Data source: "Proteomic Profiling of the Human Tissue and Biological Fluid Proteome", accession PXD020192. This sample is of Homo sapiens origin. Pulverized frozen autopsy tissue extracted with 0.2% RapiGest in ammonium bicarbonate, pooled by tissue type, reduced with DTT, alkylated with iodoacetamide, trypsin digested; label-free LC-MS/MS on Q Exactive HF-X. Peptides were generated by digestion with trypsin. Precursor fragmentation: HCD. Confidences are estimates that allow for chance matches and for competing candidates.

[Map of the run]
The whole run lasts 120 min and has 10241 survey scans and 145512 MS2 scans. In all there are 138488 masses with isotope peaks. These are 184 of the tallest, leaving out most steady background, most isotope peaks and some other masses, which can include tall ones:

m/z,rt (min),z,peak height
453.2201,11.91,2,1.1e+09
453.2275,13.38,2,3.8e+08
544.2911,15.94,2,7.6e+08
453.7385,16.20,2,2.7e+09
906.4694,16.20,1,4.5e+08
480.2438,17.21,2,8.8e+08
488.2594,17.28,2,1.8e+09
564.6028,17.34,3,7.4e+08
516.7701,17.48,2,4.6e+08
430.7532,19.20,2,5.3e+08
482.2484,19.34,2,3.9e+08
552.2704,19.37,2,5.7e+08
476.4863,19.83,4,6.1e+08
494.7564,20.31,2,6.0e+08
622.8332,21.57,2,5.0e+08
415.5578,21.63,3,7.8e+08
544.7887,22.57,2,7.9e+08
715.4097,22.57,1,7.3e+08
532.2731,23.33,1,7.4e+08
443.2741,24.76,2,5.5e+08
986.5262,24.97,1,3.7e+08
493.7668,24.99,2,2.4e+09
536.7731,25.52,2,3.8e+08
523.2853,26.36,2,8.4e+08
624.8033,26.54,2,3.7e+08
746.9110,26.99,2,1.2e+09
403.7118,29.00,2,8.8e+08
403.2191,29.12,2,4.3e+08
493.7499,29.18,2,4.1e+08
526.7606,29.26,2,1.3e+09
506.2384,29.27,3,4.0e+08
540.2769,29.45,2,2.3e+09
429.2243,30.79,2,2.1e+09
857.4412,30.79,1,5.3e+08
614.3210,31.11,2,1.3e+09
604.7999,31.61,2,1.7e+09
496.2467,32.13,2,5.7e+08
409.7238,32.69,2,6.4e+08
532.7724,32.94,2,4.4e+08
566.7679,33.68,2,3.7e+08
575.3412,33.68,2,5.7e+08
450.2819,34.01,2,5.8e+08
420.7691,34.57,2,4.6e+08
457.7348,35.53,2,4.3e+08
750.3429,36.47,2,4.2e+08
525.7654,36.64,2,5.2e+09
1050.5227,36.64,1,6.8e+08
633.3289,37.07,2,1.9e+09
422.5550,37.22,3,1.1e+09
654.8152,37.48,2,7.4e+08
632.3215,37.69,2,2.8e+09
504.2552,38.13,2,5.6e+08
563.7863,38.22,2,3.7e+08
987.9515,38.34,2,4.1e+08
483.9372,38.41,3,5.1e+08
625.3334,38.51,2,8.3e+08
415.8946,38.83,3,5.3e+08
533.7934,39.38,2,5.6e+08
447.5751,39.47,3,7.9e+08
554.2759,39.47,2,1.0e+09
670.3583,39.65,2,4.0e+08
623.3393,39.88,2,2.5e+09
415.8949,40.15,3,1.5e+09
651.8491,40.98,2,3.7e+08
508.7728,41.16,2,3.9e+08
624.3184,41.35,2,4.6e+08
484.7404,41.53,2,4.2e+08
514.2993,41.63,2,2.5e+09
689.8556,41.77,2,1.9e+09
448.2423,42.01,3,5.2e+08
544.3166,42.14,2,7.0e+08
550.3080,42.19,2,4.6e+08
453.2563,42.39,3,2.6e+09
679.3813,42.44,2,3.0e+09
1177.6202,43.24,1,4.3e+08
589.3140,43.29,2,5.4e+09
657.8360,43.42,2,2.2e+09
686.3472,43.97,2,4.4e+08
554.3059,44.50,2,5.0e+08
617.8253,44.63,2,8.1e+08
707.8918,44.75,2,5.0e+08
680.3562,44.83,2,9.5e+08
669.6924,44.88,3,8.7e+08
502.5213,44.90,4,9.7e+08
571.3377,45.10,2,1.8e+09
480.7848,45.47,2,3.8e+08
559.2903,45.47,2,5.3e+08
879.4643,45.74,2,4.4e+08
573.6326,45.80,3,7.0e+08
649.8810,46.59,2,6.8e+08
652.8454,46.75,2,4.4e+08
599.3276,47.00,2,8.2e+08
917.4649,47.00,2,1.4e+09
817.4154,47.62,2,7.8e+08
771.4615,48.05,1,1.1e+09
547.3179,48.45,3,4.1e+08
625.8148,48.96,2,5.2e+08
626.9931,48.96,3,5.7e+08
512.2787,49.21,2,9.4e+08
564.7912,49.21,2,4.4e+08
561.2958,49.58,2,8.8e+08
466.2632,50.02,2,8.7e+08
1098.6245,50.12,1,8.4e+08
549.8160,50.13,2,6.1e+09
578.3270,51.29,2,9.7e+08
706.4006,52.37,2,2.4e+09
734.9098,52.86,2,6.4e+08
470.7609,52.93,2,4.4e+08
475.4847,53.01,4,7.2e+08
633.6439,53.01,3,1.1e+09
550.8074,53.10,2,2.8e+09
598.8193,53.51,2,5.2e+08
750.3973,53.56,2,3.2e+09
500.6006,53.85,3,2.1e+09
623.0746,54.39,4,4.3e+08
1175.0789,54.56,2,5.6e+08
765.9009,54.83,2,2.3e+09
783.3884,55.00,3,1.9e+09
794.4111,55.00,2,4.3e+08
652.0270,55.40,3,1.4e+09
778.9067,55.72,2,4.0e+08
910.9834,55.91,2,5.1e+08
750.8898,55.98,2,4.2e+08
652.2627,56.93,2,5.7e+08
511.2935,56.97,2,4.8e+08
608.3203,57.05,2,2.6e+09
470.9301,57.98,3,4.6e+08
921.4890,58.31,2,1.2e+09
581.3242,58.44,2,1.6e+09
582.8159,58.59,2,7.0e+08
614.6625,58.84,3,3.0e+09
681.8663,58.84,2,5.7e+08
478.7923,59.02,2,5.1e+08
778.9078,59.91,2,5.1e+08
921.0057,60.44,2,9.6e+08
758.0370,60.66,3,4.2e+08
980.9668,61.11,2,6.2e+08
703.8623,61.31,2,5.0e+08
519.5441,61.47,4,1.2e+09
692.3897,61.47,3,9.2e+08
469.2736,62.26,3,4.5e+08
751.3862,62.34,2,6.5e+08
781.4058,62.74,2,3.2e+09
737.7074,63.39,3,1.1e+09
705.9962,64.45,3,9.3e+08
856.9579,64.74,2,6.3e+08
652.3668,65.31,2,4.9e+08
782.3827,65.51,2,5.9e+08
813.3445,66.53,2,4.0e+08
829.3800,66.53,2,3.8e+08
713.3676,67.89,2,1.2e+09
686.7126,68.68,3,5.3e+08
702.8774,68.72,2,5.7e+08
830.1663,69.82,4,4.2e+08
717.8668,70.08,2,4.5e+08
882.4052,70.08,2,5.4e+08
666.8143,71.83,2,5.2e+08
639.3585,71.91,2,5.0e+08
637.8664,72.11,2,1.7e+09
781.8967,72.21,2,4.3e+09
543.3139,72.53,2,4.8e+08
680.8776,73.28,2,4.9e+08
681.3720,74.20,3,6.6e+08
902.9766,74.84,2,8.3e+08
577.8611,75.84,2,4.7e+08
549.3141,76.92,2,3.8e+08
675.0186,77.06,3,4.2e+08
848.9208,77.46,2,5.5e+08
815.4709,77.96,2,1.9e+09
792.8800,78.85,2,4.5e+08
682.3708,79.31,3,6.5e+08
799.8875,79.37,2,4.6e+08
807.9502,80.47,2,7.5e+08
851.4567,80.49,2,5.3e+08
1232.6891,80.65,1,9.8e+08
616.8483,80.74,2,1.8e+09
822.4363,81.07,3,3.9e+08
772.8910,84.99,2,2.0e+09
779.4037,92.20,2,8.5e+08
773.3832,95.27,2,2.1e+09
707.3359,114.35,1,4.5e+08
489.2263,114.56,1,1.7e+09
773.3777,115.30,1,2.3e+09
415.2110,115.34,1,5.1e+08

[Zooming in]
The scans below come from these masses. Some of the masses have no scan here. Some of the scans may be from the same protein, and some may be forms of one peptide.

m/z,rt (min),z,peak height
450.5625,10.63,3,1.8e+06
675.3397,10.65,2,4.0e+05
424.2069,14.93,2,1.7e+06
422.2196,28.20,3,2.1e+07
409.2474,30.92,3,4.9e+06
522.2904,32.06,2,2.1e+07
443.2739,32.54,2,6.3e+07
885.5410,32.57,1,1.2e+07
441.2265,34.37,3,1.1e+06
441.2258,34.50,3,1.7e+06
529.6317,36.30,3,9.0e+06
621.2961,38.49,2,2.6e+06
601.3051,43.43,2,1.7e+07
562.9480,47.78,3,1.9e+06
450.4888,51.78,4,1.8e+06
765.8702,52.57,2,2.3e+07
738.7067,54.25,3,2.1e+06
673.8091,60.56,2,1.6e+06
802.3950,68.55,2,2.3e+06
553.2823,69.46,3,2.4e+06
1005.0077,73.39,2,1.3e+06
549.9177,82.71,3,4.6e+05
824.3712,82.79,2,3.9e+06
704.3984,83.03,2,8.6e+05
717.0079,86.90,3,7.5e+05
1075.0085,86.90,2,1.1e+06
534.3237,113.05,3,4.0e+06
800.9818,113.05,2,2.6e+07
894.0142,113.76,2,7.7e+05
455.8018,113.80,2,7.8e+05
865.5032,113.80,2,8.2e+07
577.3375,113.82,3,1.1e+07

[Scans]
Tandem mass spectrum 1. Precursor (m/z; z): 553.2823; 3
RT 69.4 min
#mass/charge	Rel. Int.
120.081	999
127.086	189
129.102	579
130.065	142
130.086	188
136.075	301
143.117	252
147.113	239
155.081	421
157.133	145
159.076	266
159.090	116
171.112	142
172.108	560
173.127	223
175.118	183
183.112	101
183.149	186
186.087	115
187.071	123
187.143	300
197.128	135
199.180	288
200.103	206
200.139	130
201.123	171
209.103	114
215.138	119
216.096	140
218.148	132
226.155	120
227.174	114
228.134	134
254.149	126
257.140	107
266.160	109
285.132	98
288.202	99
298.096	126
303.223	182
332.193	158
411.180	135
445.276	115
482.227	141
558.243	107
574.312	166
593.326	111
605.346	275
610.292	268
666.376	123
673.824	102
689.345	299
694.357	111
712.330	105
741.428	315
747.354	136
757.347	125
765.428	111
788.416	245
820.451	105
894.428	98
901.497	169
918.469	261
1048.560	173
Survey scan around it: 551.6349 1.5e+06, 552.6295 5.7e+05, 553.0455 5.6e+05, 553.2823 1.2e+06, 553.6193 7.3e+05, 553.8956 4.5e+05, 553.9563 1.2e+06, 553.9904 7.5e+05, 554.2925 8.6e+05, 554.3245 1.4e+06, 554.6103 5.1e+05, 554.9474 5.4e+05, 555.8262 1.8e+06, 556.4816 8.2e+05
Top candidate: [Carbamidomethyl]-AALC[Carbamidomethyl]HFIVDELNAK, favoured, 75%; or other, outside chance, 25%
Labelled peaks:
m/z 147.11: y1
m/z 218.15: y2
m/z 332.19: y3
m/z 445.28: y4
m/z 574.31: y5
m/z 689.35: y6
m/z 788.42: y7
m/z 901.50: y8
m/z 1048.56: y9
m/z 593.33: y10²⁺
m/z 200.10: b2
m/z 757.35: b6
m/z 129.10: y1-H2O
m/z 130.09: y1-NH3
m/z 200.14: y2-H2O
m/z 201.12: y2-NH3
m/z 712.33: b12-NH3²⁺
m/z 747.35: b13-H2O²⁺
m/z 172.11: a2
m/z 411.18: LC[Carbamidomethyl]H internal
m/z 120.08: Imm-F

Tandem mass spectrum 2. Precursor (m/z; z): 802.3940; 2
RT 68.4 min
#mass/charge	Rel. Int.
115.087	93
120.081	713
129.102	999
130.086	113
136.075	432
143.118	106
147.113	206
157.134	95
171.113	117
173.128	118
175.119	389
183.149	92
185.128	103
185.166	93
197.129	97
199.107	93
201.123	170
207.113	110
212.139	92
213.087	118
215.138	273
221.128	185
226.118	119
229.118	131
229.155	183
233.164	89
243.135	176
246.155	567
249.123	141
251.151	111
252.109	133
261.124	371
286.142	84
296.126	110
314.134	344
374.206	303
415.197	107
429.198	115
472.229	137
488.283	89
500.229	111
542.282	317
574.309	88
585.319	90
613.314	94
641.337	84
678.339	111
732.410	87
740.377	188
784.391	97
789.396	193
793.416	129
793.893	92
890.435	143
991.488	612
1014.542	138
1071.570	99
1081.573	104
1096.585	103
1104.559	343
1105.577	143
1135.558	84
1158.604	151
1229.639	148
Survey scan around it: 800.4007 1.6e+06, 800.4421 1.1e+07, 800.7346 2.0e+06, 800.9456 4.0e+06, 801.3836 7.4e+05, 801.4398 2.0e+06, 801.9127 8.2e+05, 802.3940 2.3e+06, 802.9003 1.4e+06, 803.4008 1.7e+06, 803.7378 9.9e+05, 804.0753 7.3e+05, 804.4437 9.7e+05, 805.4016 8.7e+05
Top candidate: TFNHLTTWLEDAR, secure, 99%
Labelled peaks:
m/z 175.12: y1
m/z 246.16: y2
m/z 789.40: y6
m/z 890.44: y7
m/z 991.49: y8
m/z 1104.56: y9
m/z 678.34: y11²⁺
m/z 249.12: b2
m/z 500.23: b4
m/z 613.31: b5
m/z 221.13: a2
m/z 472.23: a4
m/z 793.89: precursor-NH3²⁺
m/z 429.20: LEDA internal
m/z 120.08: Imm-F

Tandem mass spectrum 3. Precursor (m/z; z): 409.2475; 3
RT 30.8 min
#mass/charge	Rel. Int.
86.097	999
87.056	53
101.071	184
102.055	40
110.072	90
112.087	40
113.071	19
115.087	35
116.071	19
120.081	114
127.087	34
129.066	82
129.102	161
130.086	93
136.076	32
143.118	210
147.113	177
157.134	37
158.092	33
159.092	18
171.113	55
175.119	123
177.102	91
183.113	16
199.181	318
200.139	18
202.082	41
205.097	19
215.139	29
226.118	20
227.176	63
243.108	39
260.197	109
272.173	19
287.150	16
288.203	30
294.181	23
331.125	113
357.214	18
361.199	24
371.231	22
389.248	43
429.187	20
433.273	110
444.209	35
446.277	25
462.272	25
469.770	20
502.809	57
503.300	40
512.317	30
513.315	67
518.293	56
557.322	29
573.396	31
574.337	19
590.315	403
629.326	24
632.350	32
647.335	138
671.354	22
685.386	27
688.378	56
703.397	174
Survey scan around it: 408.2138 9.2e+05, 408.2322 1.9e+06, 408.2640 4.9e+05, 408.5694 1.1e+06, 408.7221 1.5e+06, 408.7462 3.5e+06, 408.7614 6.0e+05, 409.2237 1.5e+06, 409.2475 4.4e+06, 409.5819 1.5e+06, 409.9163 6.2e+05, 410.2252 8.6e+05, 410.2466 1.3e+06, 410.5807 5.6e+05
Top candidate: GFRPVRPQIR, favoured, 80%; or other, outside chance, 20%
Labelled peaks:
m/z 175.12: y1
m/z 288.20: y2
m/z 513.32: y4
m/z 433.27: y7²⁺
m/z 205.10: b2
m/z 361.20: b3
m/z 557.32: b5
m/z 357.21: b6²⁺
m/z 469.77: b8²⁺
m/z 158.09: y1-NH3
m/z 502.81: y8-NH3²⁺
m/z 177.10: a2
m/z 86.10: Imm-L/I
m/z 101.07: Imm-Q
m/z 112.09: Imm-R-NH3
m/z 120.08: Imm-F

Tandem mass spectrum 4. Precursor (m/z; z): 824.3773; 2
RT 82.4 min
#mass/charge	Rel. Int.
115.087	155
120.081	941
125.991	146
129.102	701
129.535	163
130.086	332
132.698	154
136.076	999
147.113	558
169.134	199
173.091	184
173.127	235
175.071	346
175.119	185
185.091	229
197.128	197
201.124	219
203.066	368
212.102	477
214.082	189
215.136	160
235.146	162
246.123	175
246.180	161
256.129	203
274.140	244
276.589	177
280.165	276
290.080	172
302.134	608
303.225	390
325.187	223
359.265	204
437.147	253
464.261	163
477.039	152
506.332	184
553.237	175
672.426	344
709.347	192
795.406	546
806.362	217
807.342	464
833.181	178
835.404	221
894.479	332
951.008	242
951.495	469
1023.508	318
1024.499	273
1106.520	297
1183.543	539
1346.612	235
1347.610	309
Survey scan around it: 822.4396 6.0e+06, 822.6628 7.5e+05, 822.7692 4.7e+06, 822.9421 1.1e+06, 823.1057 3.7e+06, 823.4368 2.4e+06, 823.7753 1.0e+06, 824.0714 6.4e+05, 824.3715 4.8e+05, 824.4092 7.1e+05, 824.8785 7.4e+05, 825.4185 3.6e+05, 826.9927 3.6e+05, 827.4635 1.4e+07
Top candidate: SDVYC[Carbamidomethyl]EVC[Carbamidomethyl]EFLVK, secure, 99%
Labelled peaks:
m/z 147.11: y1
m/z 246.18: y2
m/z 359.27: y3
m/z 506.33: y4
m/z 795.41: y6
m/z 894.48: y7
m/z 1023.51: y8
m/z 1183.54: y9
m/z 1346.61: y10
m/z 203.07: b2
m/z 302.13: b3
m/z 129.10: y1-H2O
m/z 130.09: y1-NH3
m/z 175.07: a2
m/z 274.14: a3
m/z 290.08: C[Carbamidomethyl]E internal
m/z 437.15: C[Carbamidomethyl]EF internal
m/z 120.08: Imm-F
m/z 136.08: Imm-Y
m/z 1347.61: y10 iso1

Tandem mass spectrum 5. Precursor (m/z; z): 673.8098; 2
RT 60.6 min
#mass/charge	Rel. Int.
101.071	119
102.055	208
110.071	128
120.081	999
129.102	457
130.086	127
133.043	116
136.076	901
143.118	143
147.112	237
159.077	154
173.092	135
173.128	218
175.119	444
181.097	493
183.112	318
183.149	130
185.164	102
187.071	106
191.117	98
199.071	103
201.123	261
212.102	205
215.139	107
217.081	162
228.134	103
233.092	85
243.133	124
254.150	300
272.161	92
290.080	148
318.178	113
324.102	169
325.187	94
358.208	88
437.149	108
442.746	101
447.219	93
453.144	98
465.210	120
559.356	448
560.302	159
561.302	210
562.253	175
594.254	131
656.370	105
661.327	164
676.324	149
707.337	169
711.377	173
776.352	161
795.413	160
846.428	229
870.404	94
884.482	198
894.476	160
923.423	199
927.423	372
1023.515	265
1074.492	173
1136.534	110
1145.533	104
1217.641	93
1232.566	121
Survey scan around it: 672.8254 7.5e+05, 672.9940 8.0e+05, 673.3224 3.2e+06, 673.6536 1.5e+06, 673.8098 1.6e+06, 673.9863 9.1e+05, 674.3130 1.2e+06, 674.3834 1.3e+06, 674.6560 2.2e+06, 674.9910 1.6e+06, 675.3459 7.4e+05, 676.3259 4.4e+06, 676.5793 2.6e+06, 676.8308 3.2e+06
Relative to scan 4, this peptide measures about 301.13 Da lighter. Shared peaks include scan 4's y1, y6, y7 and y8.
Top candidate: YC[Carbamidomethyl]EVC[Carbamidomethyl]EFLVK, favoured, 65%; or other, outside chance, 35%
Labelled peaks:
m/z 147.11: y1
m/z 795.41: y6
m/z 894.48: y7
m/z 1023.52: y8
m/z 324.10: b2
m/z 453.14: b3
m/z 129.10: y1-H2O
m/z 130.09: y1-NH3
m/z 437.15: C[Carbamidomethyl]EF internal
m/z 102.06: Imm-E
m/z 120.08: Imm-F
m/z 133.04: Imm-C(cam)
m/z 136.08: Imm-Y

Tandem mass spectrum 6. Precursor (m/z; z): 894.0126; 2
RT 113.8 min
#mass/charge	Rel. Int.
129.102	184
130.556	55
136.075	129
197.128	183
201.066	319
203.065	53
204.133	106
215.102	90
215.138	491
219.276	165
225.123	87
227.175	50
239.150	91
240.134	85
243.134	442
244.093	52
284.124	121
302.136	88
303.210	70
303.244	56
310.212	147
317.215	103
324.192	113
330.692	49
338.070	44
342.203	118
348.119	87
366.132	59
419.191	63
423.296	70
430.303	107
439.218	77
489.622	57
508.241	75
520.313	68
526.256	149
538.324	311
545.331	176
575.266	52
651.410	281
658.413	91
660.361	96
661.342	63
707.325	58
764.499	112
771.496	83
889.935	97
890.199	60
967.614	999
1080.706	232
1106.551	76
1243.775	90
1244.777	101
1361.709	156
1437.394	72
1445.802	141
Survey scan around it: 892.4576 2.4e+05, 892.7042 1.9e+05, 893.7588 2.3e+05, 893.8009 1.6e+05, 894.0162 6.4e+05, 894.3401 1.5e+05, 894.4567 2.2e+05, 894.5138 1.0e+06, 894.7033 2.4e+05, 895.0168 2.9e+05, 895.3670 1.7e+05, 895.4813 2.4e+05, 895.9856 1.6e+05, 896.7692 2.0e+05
Top candidate: not identified

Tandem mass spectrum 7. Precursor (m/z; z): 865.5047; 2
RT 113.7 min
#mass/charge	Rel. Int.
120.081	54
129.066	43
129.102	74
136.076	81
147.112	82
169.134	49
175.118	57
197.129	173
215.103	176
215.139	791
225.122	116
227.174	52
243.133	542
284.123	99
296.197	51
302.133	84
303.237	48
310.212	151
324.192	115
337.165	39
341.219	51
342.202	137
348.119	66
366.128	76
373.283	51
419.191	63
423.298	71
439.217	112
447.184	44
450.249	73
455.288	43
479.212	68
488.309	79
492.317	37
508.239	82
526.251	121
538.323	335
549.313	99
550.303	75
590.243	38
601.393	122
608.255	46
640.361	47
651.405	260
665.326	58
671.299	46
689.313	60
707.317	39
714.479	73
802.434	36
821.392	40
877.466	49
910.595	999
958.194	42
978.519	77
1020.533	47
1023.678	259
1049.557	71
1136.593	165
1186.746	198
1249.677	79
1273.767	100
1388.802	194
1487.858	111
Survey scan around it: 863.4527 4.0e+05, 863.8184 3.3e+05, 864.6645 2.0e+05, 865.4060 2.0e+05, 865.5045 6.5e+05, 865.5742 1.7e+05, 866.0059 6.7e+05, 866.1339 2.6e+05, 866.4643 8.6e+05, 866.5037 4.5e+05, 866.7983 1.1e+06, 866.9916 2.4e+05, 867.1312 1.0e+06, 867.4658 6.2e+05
Top candidate: EIVDSYLPVILDIIK, secure, 99%
Labelled peaks:
m/z 147.11: y1
m/z 373.28: y3
m/z 488.31: y4
m/z 601.39: y5
m/z 714.48: y6
m/z 910.60: y8
m/z 1023.68: y9
m/z 1186.75: y10
m/z 1273.77: y11
m/z 1388.80: y12
m/z 1487.86: y13
m/z 243.13: b2
m/z 342.20: b3
m/z 707.32: b6
m/z 129.10: y1-H2O
m/z 225.12: b2-H2O
m/z 324.19: b3-H2O
m/z 439.22: b4-H2O
m/z 526.25: b5-H2O
m/z 689.31: b6-H2O
m/z 215.14: a2
m/z 169.13: PV-CO internal
m/z 197.13: PV internal
m/z 215.10: VD internal
m/z 227.17: IL internal
m/z 284.12: VDS-H2O internal
m/z 302.13: VDS internal
m/z 310.21: LPV internal
m/z 348.12: DSY-H2O internal
m/z 366.13: DSY internal
m/z 423.30: LPVI internal
m/z 455.29: ILDI internal
m/z 479.21: DSYL internal
m/z 538.32: PVILD internal
m/z 651.41: PVILDI internal
m/z 136.08: Imm-Y
Probable second peptide in the scan: AQHIVPC[Carbamidomethyl]TISQLLSATLVDEVFR, 3+, precursor 866.46. Ions: y1 175.12, b4 450.25, b5 549.31, y5 665.33, y8 978.52, b9 1020.53, y9 1049.56, y10 1136.59, y11 1249.68

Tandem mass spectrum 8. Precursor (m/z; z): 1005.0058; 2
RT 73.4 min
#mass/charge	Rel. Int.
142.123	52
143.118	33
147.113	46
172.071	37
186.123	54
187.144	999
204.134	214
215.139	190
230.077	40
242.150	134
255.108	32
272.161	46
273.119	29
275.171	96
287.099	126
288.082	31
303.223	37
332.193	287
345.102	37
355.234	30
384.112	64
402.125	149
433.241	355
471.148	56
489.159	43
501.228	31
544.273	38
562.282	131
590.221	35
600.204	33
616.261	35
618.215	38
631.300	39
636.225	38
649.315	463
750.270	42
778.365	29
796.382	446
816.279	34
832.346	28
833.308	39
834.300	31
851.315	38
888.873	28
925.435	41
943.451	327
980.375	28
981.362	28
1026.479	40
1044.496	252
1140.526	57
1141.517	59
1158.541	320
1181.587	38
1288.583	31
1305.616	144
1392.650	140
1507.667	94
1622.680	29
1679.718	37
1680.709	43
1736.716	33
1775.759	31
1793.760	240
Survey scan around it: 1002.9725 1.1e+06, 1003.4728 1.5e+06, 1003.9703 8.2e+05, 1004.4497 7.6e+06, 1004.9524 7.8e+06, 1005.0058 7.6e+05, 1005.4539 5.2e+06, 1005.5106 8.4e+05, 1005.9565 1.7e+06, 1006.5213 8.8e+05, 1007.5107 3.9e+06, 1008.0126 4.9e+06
Top candidate: no confident match

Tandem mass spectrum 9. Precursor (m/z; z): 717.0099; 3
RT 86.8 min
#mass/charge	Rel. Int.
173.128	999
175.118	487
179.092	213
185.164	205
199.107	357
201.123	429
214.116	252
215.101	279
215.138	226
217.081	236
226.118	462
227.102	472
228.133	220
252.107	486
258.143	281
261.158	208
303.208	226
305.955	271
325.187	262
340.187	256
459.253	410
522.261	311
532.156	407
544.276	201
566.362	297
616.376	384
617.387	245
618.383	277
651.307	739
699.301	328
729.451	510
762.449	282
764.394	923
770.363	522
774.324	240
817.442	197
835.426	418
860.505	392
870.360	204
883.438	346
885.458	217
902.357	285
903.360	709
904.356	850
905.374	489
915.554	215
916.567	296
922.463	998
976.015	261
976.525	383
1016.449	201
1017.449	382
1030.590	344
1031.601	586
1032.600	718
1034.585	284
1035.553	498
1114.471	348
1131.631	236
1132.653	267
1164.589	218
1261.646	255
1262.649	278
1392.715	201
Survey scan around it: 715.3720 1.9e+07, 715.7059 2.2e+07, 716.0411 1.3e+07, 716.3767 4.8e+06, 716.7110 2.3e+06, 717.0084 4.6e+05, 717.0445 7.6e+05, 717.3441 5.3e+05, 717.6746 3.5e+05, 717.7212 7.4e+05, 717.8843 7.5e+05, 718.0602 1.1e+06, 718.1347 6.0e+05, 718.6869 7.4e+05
Top candidate: SEGAGEGAAASPELSALEEAFR, probable, 90%
Labelled peaks:
m/z 175.12: y1
m/z 522.26: y4
m/z 651.31: y5
m/z 764.39: y6
m/z 835.43: y7
m/z 922.46: y8
m/z 1035.55: y9
m/z 1164.59: y10
m/z 1261.65: y11
m/z 217.08: b2
m/z 1114.47: b13
m/z 870.36: b11-H2O
m/z 214.12: AAA internal
m/z 340.19: PEL internal
m/z 1262.65: y11 iso1

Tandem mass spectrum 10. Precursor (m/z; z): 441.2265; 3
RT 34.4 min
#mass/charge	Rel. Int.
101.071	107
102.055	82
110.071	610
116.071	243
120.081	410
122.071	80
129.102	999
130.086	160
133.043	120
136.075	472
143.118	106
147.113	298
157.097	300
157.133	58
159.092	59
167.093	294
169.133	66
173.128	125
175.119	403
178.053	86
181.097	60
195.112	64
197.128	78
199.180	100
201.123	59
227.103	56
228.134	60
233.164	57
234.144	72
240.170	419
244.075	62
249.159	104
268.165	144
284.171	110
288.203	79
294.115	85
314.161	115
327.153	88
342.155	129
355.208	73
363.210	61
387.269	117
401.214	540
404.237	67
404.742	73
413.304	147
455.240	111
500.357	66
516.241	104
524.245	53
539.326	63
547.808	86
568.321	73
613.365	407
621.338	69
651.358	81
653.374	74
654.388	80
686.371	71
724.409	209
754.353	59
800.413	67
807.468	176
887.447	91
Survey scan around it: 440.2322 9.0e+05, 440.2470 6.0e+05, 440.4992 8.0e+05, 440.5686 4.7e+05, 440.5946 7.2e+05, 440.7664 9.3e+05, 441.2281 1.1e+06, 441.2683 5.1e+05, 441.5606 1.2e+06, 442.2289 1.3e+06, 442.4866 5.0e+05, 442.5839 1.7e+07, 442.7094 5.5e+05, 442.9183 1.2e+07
Top candidate: H[Carbamidomethyl]FILTHDPER, uncertain, 40%; or [Carbamidomethyl]-HFILTHDPER, outside chance, 30%; or other, outside chance, 30%
Labelled peaks (first sequence):
m/z 175.12: y1
m/z 401.21: y3
m/z 516.24: y4
m/z 327.15: y5²⁺
m/z 754.35: y6
m/z 342.16: b2
m/z 455.24: b3
m/z 568.32: b4
m/z 651.36: b5-H2O
m/z 167.09: a1
m/z 314.16: a2
m/z 102.06: Imm-E
m/z 110.07: Imm-H
m/z 120.08: Imm-F

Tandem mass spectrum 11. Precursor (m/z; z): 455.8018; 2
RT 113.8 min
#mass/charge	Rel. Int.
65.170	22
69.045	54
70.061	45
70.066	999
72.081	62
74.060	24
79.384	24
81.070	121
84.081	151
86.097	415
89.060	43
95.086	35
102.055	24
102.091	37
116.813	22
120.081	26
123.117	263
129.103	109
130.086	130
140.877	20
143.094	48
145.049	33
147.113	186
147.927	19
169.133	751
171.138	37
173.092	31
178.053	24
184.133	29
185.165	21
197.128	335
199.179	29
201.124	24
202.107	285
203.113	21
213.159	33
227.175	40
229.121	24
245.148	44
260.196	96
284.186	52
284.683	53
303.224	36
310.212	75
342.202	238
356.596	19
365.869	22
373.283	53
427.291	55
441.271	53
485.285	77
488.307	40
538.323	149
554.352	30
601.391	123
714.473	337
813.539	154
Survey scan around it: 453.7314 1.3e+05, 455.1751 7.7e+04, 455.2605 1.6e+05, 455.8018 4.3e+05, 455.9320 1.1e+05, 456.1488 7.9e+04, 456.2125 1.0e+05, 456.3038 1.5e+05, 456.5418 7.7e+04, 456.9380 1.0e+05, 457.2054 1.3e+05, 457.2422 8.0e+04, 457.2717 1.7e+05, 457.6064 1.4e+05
Relative to scan 7, the neutral mass is about 819.41 Da lighter. The two peak together, so the shorter may have broken off the longer in the ion source. The peaks in common include that scan's y1, y3, y4, y5 and y6.
Top candidate: PVILDIIK, secure, 99%
Labelled peaks:
m/z 147.11: y1
m/z 260.20: y2
m/z 373.28: y3
m/z 488.31: y4
m/z 601.39: y5
m/z 714.47: y6
m/z 813.54: y7
m/z 197.13: b2
m/z 310.21: b3
m/z 538.32: b5
m/z 129.10: y1-H2O
m/z 130.09: y1-NH3
m/z 169.13: a2
m/z 185.17: VI-CO internal
m/z 199.18: IL-CO internal
m/z 213.16: VI internal
m/z 227.18: IL internal
m/z 342.20: ILD internal
m/z 441.27: VILD internal
m/z 70.07: Imm-P
m/z 72.08: Imm-V
m/z 84.08: Imm-K-NH3
m/z 86.10: Imm-L/I

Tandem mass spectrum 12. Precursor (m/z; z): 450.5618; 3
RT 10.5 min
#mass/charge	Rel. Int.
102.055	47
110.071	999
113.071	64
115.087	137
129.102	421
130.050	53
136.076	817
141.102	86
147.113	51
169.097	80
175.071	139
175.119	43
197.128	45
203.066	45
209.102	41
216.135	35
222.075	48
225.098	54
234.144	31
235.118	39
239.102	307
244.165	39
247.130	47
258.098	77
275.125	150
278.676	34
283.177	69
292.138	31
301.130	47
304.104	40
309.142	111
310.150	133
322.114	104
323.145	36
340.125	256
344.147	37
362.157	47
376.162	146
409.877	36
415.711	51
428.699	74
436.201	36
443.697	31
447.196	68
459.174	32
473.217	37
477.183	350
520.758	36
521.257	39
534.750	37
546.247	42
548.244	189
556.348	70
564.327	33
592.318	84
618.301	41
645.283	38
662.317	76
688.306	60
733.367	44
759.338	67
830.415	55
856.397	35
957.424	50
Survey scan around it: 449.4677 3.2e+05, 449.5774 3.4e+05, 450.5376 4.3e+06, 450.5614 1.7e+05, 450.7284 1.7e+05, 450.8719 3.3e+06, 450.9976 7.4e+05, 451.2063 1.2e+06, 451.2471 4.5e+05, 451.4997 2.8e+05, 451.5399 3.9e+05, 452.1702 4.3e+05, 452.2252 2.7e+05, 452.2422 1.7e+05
Top candidate: GKEGSDANPFLSK, probable, 90%
Labelled peaks:
m/z 147.11: y1
m/z 234.14: y2
m/z 645.28: b7
m/z 323.15: b7²⁺
m/z 759.34: b8
m/z 428.70: b9²⁺
m/z 129.10: y1-H2O
m/z 216.14: y2-H2O
m/z 169.10: b2-NH3
m/z 102.06: Imm-E

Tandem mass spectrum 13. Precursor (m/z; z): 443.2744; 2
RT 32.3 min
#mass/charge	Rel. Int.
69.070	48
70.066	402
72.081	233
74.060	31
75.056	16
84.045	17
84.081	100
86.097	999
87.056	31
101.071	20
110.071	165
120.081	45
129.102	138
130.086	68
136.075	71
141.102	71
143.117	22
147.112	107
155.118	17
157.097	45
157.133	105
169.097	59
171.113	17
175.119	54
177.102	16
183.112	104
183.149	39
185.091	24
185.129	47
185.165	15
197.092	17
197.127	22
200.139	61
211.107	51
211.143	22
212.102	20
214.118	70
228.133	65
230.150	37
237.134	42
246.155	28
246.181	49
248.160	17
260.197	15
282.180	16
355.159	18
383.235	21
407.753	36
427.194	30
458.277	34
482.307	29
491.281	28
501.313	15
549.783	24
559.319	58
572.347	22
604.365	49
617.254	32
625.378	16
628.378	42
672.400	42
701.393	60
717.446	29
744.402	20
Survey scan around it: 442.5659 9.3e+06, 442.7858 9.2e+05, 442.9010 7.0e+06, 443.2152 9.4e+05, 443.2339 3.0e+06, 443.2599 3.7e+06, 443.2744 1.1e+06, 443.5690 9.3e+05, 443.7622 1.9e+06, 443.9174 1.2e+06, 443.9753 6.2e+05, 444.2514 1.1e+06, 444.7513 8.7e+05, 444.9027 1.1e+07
Top candidate: APIISGVTK, secure, 99%
Labelled peaks:
m/z 147.11: y1
m/z 248.16: y2
m/z 491.28: y5
m/z 604.37: y6
m/z 717.45: y7
m/z 407.75: y8²⁺
m/z 169.10: b2
m/z 282.18: b3
m/z 129.10: y1-H2O
m/z 130.09: y1-NH3
m/z 230.15: y2-H2O
m/z 141.10: a2
m/z 157.10: GV internal
m/z 183.15: PI-CO internal
m/z 211.14: PI internal
m/z 70.07: Imm-P
m/z 72.08: Imm-V
m/z 74.06: Imm-T
m/z 84.08: Imm-K-NH3
m/z 86.10: Imm-L/I

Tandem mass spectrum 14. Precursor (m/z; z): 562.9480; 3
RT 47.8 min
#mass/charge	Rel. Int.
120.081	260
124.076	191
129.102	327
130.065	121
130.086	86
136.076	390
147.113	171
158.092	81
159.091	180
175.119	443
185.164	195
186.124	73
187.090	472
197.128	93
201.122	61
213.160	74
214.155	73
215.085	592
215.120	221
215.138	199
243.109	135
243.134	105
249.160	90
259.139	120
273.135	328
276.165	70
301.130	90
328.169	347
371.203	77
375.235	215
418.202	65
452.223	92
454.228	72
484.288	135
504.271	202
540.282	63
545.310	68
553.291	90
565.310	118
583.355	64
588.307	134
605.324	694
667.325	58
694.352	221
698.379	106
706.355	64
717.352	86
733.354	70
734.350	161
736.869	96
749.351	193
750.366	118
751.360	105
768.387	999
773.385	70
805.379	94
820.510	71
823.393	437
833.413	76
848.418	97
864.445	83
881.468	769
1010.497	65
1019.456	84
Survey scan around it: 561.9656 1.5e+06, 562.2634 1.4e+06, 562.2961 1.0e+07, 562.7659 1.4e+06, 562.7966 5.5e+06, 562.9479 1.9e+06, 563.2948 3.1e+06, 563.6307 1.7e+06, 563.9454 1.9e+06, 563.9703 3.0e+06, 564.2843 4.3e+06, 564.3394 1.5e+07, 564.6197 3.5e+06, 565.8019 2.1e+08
Top candidate: RVDLVDESGYVSGYK, probable, 90%
Labelled peaks:
m/z 147.11: y1
m/z 454.23: y4
m/z 553.29: y5
m/z 773.39: y7
m/z 371.20: b3
m/z 484.29: b4
m/z 583.36: b5
m/z 698.38: b6
m/z 129.10: y1-H2O
m/z 130.09: y1-NH3
m/z 120.08: b2-NH3²⁺
m/z 136.08: Imm-Y

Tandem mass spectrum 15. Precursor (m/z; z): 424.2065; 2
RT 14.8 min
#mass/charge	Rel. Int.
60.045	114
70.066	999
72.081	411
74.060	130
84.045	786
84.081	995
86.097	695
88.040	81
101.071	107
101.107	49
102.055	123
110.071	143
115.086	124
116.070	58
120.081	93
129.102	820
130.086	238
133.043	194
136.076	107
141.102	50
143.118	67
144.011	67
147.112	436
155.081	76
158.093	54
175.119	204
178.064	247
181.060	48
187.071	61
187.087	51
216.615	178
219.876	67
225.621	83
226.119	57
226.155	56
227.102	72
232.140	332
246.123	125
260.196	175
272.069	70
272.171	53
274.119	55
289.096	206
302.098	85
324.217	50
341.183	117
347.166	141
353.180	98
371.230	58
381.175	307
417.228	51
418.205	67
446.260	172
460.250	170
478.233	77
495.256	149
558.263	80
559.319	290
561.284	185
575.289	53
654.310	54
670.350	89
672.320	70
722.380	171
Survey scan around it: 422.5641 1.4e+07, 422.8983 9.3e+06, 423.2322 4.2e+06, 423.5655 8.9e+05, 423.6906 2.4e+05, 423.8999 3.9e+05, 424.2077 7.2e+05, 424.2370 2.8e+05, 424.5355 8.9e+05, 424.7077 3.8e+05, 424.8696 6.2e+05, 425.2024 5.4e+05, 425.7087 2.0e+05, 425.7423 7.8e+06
Top candidate: C[Carbamidomethyl]QVIDGR, secure, 99%
Labelled peaks:
m/z 175.12: y1
m/z 232.14: y2
m/z 347.17: y3
m/z 460.25: y4
m/z 559.32: y5
m/z 289.10: b2
m/z 158.09: y1-NH3
m/z 670.35: y6-NH3
m/z 272.07: b2-NH3
m/z 133.04: a1
m/z 72.08: Imm-V
m/z 84.05: Imm-Q-NH3
m/z 86.10: Imm-L/I
m/z 88.04: Imm-D
m/z 101.07: Imm-Q

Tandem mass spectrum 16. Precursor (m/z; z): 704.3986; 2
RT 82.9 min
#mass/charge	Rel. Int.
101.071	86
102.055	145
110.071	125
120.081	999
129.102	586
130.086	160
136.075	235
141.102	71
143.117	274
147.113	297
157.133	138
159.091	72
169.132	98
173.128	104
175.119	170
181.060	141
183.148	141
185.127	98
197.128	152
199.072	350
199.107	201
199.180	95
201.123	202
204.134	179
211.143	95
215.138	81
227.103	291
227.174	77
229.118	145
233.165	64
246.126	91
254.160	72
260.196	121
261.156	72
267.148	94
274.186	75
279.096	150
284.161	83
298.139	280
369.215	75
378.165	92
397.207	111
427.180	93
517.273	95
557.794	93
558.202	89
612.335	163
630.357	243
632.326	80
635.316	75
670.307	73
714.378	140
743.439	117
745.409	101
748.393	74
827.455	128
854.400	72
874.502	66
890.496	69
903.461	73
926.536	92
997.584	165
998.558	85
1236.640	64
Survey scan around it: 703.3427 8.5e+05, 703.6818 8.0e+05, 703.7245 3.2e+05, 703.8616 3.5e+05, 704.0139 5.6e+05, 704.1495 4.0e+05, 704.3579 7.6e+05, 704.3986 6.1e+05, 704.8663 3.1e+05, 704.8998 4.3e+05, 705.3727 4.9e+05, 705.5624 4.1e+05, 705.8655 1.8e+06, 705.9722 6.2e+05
Top candidate: LAPEAVLFTYVGK, secure, 99%
Labelled peaks:
m/z 147.11: y1
m/z 204.13: y2
m/z 714.38: y6
m/z 827.46: y7
m/z 926.54: y8
m/z 997.58: y9
m/z 612.34: y11²⁺
m/z 185.13: b2
m/z 129.10: y1-H2O
m/z 130.09: y1-NH3
m/z 157.13: a2
m/z 298.14: APE internal
m/z 397.21: PEAV internal
m/z 102.06: Imm-E
m/z 120.08: Imm-F
m/z 136.08: Imm-Y

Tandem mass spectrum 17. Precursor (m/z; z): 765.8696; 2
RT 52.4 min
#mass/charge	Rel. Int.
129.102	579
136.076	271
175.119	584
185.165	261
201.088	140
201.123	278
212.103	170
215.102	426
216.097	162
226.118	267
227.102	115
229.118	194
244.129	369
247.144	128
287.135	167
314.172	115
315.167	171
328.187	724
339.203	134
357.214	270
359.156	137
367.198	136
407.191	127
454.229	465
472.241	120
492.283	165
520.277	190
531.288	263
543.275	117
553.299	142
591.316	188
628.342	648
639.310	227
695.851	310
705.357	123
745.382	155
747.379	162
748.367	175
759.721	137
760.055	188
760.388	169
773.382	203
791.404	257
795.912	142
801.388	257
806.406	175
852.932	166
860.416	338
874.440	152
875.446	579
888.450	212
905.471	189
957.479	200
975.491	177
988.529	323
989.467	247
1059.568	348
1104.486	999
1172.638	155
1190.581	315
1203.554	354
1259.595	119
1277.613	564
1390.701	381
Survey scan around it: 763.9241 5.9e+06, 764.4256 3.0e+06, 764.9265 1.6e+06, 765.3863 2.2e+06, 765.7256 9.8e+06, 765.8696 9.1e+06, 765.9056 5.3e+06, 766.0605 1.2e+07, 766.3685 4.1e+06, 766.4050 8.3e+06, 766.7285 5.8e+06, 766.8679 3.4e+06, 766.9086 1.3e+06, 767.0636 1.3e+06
Relative to scan 14, the neutral mass is about 156.10 Da lighter. The peaks in common include that scan's y4, y5 and y7. Moved by the same mass: scan 14's b3 to 215.10 (b2 here), b4 to 328.19 (b3 here).
Top candidate: VDLVDESGYVSGYK, secure, 99%
Labelled peaks:
m/z 367.20: y3
m/z 454.23: y4
m/z 553.30: y5
m/z 773.38: y7
m/z 860.42: y8
m/z 989.47: y9
m/z 1104.49: y10
m/z 1203.55: y11
m/z 215.10: b2
m/z 328.19: b3
m/z 129.10: y1-H2O
m/z 226.12: VSG-H2O internal
m/z 244.13: VSG internal
m/z 407.19: SGYV internal
m/z 136.08: Imm-Y
Probable second peptide in the scan: ASAELALGENSEVLK, 2+, precursor 765.90. Ions: b4 359.16, b5 472.24, b6 543.28, y8 875.45, y9 988.53, y10 1059.57

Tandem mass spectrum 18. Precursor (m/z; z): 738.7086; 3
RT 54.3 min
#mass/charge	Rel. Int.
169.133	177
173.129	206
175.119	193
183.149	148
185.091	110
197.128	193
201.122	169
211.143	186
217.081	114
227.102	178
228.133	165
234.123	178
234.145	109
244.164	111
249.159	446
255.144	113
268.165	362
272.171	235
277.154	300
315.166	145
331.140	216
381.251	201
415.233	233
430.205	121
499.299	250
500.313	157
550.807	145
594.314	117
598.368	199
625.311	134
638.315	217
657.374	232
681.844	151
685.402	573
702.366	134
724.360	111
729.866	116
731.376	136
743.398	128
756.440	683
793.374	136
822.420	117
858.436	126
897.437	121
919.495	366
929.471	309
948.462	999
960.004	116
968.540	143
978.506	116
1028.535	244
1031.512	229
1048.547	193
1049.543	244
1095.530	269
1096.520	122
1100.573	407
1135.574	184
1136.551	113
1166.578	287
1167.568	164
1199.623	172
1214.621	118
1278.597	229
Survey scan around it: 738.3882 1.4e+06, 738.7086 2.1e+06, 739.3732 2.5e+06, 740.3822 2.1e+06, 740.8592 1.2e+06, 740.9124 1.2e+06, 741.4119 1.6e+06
Top candidate: QPAPKPEPSFSEYASVQVPR, probable, 90%
Labelled peaks:
m/z 175.12: y1
m/z 272.17: y2
m/z 499.30: y4
m/z 598.37: y5
m/z 685.40: y6
m/z 756.44: y7
m/z 919.50: y8
m/z 1048.55: y9
m/z 1135.57: y10
m/z 1166.58: b11
m/z 255.14: y2-NH3
m/z 1031.51: y9-NH3
m/z 731.38: b7-NH3
m/z 1278.60: b12-NH3
m/z 315.17: SVQ internal
m/z 1049.54: y9 iso1

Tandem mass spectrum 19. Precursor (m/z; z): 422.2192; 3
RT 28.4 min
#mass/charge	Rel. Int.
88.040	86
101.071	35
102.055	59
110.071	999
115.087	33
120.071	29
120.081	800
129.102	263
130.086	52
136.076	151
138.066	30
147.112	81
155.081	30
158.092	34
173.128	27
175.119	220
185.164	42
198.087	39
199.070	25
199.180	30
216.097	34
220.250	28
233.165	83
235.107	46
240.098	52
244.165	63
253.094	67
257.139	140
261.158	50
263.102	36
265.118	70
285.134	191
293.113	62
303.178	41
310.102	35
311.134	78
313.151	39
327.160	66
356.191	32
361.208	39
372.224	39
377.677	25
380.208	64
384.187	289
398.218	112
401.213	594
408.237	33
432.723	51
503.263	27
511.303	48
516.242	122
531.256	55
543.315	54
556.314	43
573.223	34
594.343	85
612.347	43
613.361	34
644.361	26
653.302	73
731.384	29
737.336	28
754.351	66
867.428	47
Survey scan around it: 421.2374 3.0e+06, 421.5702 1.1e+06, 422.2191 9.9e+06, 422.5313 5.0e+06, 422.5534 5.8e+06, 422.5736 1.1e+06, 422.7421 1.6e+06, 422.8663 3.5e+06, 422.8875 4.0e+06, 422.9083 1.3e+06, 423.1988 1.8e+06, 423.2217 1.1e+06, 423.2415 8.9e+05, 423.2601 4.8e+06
Top candidate: HFILTHDPER, secure, 99%
Labelled peaks:
m/z 175.12: y1
m/z 401.21: y3
m/z 516.24: y4
m/z 653.30: y5
m/z 327.16: y5²⁺
m/z 754.35: y6
m/z 377.68: y6²⁺
m/z 867.43: y7
m/z 285.13: b2
m/z 398.22: b3
m/z 511.30: b4
m/z 612.35: b5
m/z 432.72: b7²⁺
m/z 158.09: y1-NH3
m/z 384.19: y3-NH3
m/z 737.34: y6-NH3
m/z 380.21: b3-H2O
m/z 594.34: b5-H2O
m/z 731.38: b6-H2O
m/z 257.14: a2
m/z 233.17: FI-CO internal
m/z 253.09: HD internal
m/z 261.16: FI internal
m/z 88.04: Imm-D
m/z 102.06: Imm-E
m/z 110.07: Imm-H
m/z 120.08: Imm-F

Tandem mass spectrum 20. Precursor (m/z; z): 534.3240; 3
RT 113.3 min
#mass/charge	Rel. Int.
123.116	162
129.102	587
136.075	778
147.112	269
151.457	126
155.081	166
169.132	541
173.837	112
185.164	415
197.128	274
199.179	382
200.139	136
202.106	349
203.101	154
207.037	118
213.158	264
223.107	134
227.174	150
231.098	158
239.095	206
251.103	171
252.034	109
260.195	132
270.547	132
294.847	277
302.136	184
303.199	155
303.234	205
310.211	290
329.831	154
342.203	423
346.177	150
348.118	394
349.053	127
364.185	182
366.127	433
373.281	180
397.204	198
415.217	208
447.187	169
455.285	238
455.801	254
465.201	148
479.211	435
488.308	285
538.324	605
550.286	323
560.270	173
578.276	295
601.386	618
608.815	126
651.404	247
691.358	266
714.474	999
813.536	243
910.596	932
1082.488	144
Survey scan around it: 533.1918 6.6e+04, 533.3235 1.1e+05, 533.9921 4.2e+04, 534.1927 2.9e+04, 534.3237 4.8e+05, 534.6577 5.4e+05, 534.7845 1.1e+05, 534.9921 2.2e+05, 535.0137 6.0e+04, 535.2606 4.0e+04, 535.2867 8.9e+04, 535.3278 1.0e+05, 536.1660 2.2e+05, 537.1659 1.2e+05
Compared with scan 7, this peptide measures about 129.04 Da lighter. Shared peaks include that scan's y1, y3, y4, y5, y6 and y8. Moved by the same mass: that scan's b3 to 213.16 (b2 here), b6 to 578.28 (b5 here).
Top candidate: IVDSYLPVILDIIK, secure, 99%
Labelled peaks:
m/z 147.11: y1
m/z 260.20: y2
m/z 373.28: y3
m/z 488.31: y4
m/z 601.39: y5
m/z 714.47: y6
m/z 813.54: y7
m/z 910.60: y8
m/z 455.80: y8²⁺
m/z 213.16: b2
m/z 415.22: b4
m/z 578.28: b5
m/z 691.36: b6
m/z 129.10: y1-H2O
m/z 397.20: b4-H2O
m/z 560.27: b5-H2O
m/z 185.16: a2
m/z 550.29: a5
m/z 169.13: PV-CO internal
m/z 197.13: PV internal
m/z 199.18: IL-CO internal
m/z 223.11: SY-CO internal
m/z 227.17: IL internal
m/z 251.10: SY internal
m/z 302.14: VDS internal
m/z 310.21: LPV internal
m/z 342.20: ILD internal
m/z 346.18: SYL-H2O internal
m/z 348.12: DSY-H2O internal
m/z 364.19: SYL internal
m/z 366.13: DSY internal
m/z 455.29: ILDI internal
m/z 479.21: DSYL internal
m/z 538.32: PVILD internal
m/z 651.40: PVILDI internal
m/z 136.08: Imm-Y

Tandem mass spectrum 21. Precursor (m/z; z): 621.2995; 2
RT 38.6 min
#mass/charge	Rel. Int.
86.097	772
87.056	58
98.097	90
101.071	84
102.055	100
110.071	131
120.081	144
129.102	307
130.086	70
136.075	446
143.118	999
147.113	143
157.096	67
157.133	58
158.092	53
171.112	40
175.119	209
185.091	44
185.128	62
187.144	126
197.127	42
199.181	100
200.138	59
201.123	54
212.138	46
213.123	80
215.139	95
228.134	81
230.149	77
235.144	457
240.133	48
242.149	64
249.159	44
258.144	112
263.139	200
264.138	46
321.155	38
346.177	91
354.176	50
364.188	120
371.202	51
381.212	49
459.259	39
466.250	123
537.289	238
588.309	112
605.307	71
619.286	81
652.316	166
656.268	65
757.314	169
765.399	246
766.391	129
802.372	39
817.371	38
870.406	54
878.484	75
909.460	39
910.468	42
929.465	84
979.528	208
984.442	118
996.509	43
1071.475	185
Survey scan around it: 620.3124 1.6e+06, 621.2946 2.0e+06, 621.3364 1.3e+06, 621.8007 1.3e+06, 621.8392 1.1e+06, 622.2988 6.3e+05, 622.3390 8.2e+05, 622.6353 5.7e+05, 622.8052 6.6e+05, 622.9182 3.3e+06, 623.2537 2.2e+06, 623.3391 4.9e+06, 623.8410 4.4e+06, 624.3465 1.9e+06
Top candidate: [Carbamidomethyl]-ISNITC[Carbamidomethyl]DSFK, probable, 85%; or other, outside chance, 15%
Labelled peaks:
m/z 147.11: y1
m/z 381.21: y3
m/z 656.27: y5
m/z 757.31: y6
m/z 870.41: y7
m/z 984.44: y8
m/z 1071.48: y9
m/z 171.11: b1
m/z 258.14: b2
m/z 129.10: y1-H2O
m/z 130.09: y1-NH3
m/z 364.19: y3-NH3
m/z 240.13: b2-H2O
m/z 354.18: b3-H2O
m/z 143.12: a1
m/z 230.15: a2
m/z 86.10: Imm-L/I
m/z 87.06: Imm-N
m/z 120.08: Imm-F

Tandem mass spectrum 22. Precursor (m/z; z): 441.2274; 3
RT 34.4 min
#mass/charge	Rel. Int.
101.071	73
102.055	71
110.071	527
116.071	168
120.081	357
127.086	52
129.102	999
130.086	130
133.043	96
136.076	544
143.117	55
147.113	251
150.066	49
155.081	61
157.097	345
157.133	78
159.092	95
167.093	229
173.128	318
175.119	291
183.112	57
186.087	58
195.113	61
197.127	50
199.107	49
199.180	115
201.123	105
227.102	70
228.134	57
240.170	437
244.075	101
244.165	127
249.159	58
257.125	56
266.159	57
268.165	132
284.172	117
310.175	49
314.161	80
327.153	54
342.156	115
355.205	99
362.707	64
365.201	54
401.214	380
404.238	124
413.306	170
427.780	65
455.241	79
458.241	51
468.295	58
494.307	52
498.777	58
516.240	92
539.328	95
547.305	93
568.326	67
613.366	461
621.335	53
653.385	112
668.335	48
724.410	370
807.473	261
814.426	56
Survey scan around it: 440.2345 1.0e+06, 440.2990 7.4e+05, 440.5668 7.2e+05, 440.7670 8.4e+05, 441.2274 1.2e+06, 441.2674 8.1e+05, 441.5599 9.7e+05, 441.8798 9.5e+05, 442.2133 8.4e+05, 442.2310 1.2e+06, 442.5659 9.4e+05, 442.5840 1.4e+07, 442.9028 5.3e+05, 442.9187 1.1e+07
Top candidate: H[Carbamidomethyl]FILTHDPER, uncertain, 40%; or [Carbamidomethyl]-HFILTHDPER, outside chance, 30%; or other, outside chance, 30%
Labelled peaks (first sequence):
m/z 175.12: y1
m/z 401.21: y3
m/z 516.24: y4
m/z 327.15: y5²⁺
m/z 342.16: b2
m/z 455.24: b3
m/z 568.33: b4
m/z 167.09: a1
m/z 314.16: a2
m/z 102.06: Imm-E
m/z 110.07: Imm-H
m/z 120.08: Imm-F

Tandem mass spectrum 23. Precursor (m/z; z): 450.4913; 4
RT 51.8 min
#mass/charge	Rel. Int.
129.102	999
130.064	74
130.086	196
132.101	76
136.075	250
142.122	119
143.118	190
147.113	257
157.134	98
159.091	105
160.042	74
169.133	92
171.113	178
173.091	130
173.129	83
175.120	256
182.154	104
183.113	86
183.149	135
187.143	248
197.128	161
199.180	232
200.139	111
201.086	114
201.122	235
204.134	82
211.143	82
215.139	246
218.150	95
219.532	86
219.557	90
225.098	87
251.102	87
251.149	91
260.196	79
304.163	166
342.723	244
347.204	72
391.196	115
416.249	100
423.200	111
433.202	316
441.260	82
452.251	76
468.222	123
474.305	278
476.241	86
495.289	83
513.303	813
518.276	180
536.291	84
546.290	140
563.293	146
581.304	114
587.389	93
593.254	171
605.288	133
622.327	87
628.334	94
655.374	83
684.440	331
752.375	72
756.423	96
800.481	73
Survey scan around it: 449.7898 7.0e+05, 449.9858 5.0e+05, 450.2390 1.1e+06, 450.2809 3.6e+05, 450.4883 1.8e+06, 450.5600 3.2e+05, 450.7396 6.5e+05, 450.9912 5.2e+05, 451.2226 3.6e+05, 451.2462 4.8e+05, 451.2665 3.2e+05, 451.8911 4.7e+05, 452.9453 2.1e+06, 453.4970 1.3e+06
Top candidate: [Carbamidomethyl]-SVHSLISDFKDPPTAK, favoured, 65%; or SVH[Carbamidomethyl]SLISDFKDPPTAK, outside chance, 5%; or other, outside chance, 30%
Labelled peaks (first sequence):
m/z 147.11: y1
m/z 218.15: y2
m/z 416.25: y4
m/z 513.30: y5
m/z 628.33: y6
m/z 756.42: y7
m/z 452.25: y8²⁺
m/z 468.22: b4
m/z 581.30: b5
m/z 129.10: y1-H2O
m/z 130.09: y1-NH3
m/z 200.14: y2-H2O
m/z 201.12: y2-NH3
m/z 495.29: y5-H2O
m/z 563.29: b5-H2O
m/z 391.20: DFK internal

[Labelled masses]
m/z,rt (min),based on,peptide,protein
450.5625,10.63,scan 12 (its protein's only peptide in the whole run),GKEGSDANPFLSK,DOT1L (rests on one peptide)
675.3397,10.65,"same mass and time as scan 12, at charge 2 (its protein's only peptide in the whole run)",GKEGSDANPFLSK,DOT1L (rests on one peptide)
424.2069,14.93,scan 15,C[Carbamidomethyl]QVIDGR,TPPP
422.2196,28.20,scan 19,HFILTHDPER,DAO
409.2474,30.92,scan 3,GFRPVRPQIR (uncertain),"DAO, if the peptide is right"
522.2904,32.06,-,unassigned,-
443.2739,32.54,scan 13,APIISGVTK,TPPP
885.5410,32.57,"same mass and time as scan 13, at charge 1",APIISGVTK,TPPP
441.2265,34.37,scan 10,H[Carbamidomethyl]FILTHDPER (only a guess),"DAO, if the peptide is right"
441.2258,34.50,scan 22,H[Carbamidomethyl]FILTHDPER (only a guess),"DAO, if the peptide is right"
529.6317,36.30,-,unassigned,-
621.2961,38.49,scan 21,[Carbamidomethyl]-ISNITC[Carbamidomethyl]DSFK,PHYHIPL
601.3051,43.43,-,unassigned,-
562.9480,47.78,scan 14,RVDLVDESGYVSGYK,TPPP
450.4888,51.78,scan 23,[Carbamidomethyl]-SVHSLISDFKDPPTAK (uncertain),"STXBP1, if the peptide is right"
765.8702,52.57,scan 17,VDLVDESGYVSGYK,TPPP
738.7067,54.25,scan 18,QPAPKPEPSFSEYASVQVPR,SIRPA
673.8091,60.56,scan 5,YC[Carbamidomethyl]EVC[Carbamidomethyl]EFLVK (uncertain),"PSAP, if the peptide is right"
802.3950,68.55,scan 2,TFNHLTTWLEDAR,RAB2A
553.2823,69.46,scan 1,[Carbamidomethyl]-AALC[Carbamidomethyl]HFIVDELNAK (uncertain),"NAPB, if the peptide is right"
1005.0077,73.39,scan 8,unassigned,-
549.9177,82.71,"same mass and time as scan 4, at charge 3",SDVYC[Carbamidomethyl]EVC[Carbamidomethyl]EFLVK,PSAP
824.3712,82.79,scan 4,SDVYC[Carbamidomethyl]EVC[Carbamidomethyl]EFLVK,PSAP
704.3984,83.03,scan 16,LAPEAVLFTYVGK,FAAH
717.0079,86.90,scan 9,SEGAGEGAAASPELSALEEAFR,TPPP
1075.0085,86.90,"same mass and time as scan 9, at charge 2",SEGAGEGAAASPELSALEEAFR,TPPP
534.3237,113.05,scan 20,IVDSYLPVILDIIK,PSAP
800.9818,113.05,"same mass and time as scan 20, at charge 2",IVDSYLPVILDIIK,PSAP
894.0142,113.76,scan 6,unassigned,-
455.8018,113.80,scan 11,PVILDIIK,PSAP
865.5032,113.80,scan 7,EIVDSYLPVILDIIK,PSAP
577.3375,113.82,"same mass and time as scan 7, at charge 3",EIVDSYLPVILDIIK,PSAP

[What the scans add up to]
- Scans 4, 7, 11 and 20: 4 peptides of Prosaposin (PSAP, P07602). These scans cover residues 108-122 and 311-323 of its 524 residues. Scan 5 may belong here too.
- Scans 9, 13, 14, 15 and 17: 5 peptides of Tubulin polymerization-promoting protein (TPPP, O94811). These scans cover residues 35-56, 83-89, 148-156 and 192-206 of its 219 residues.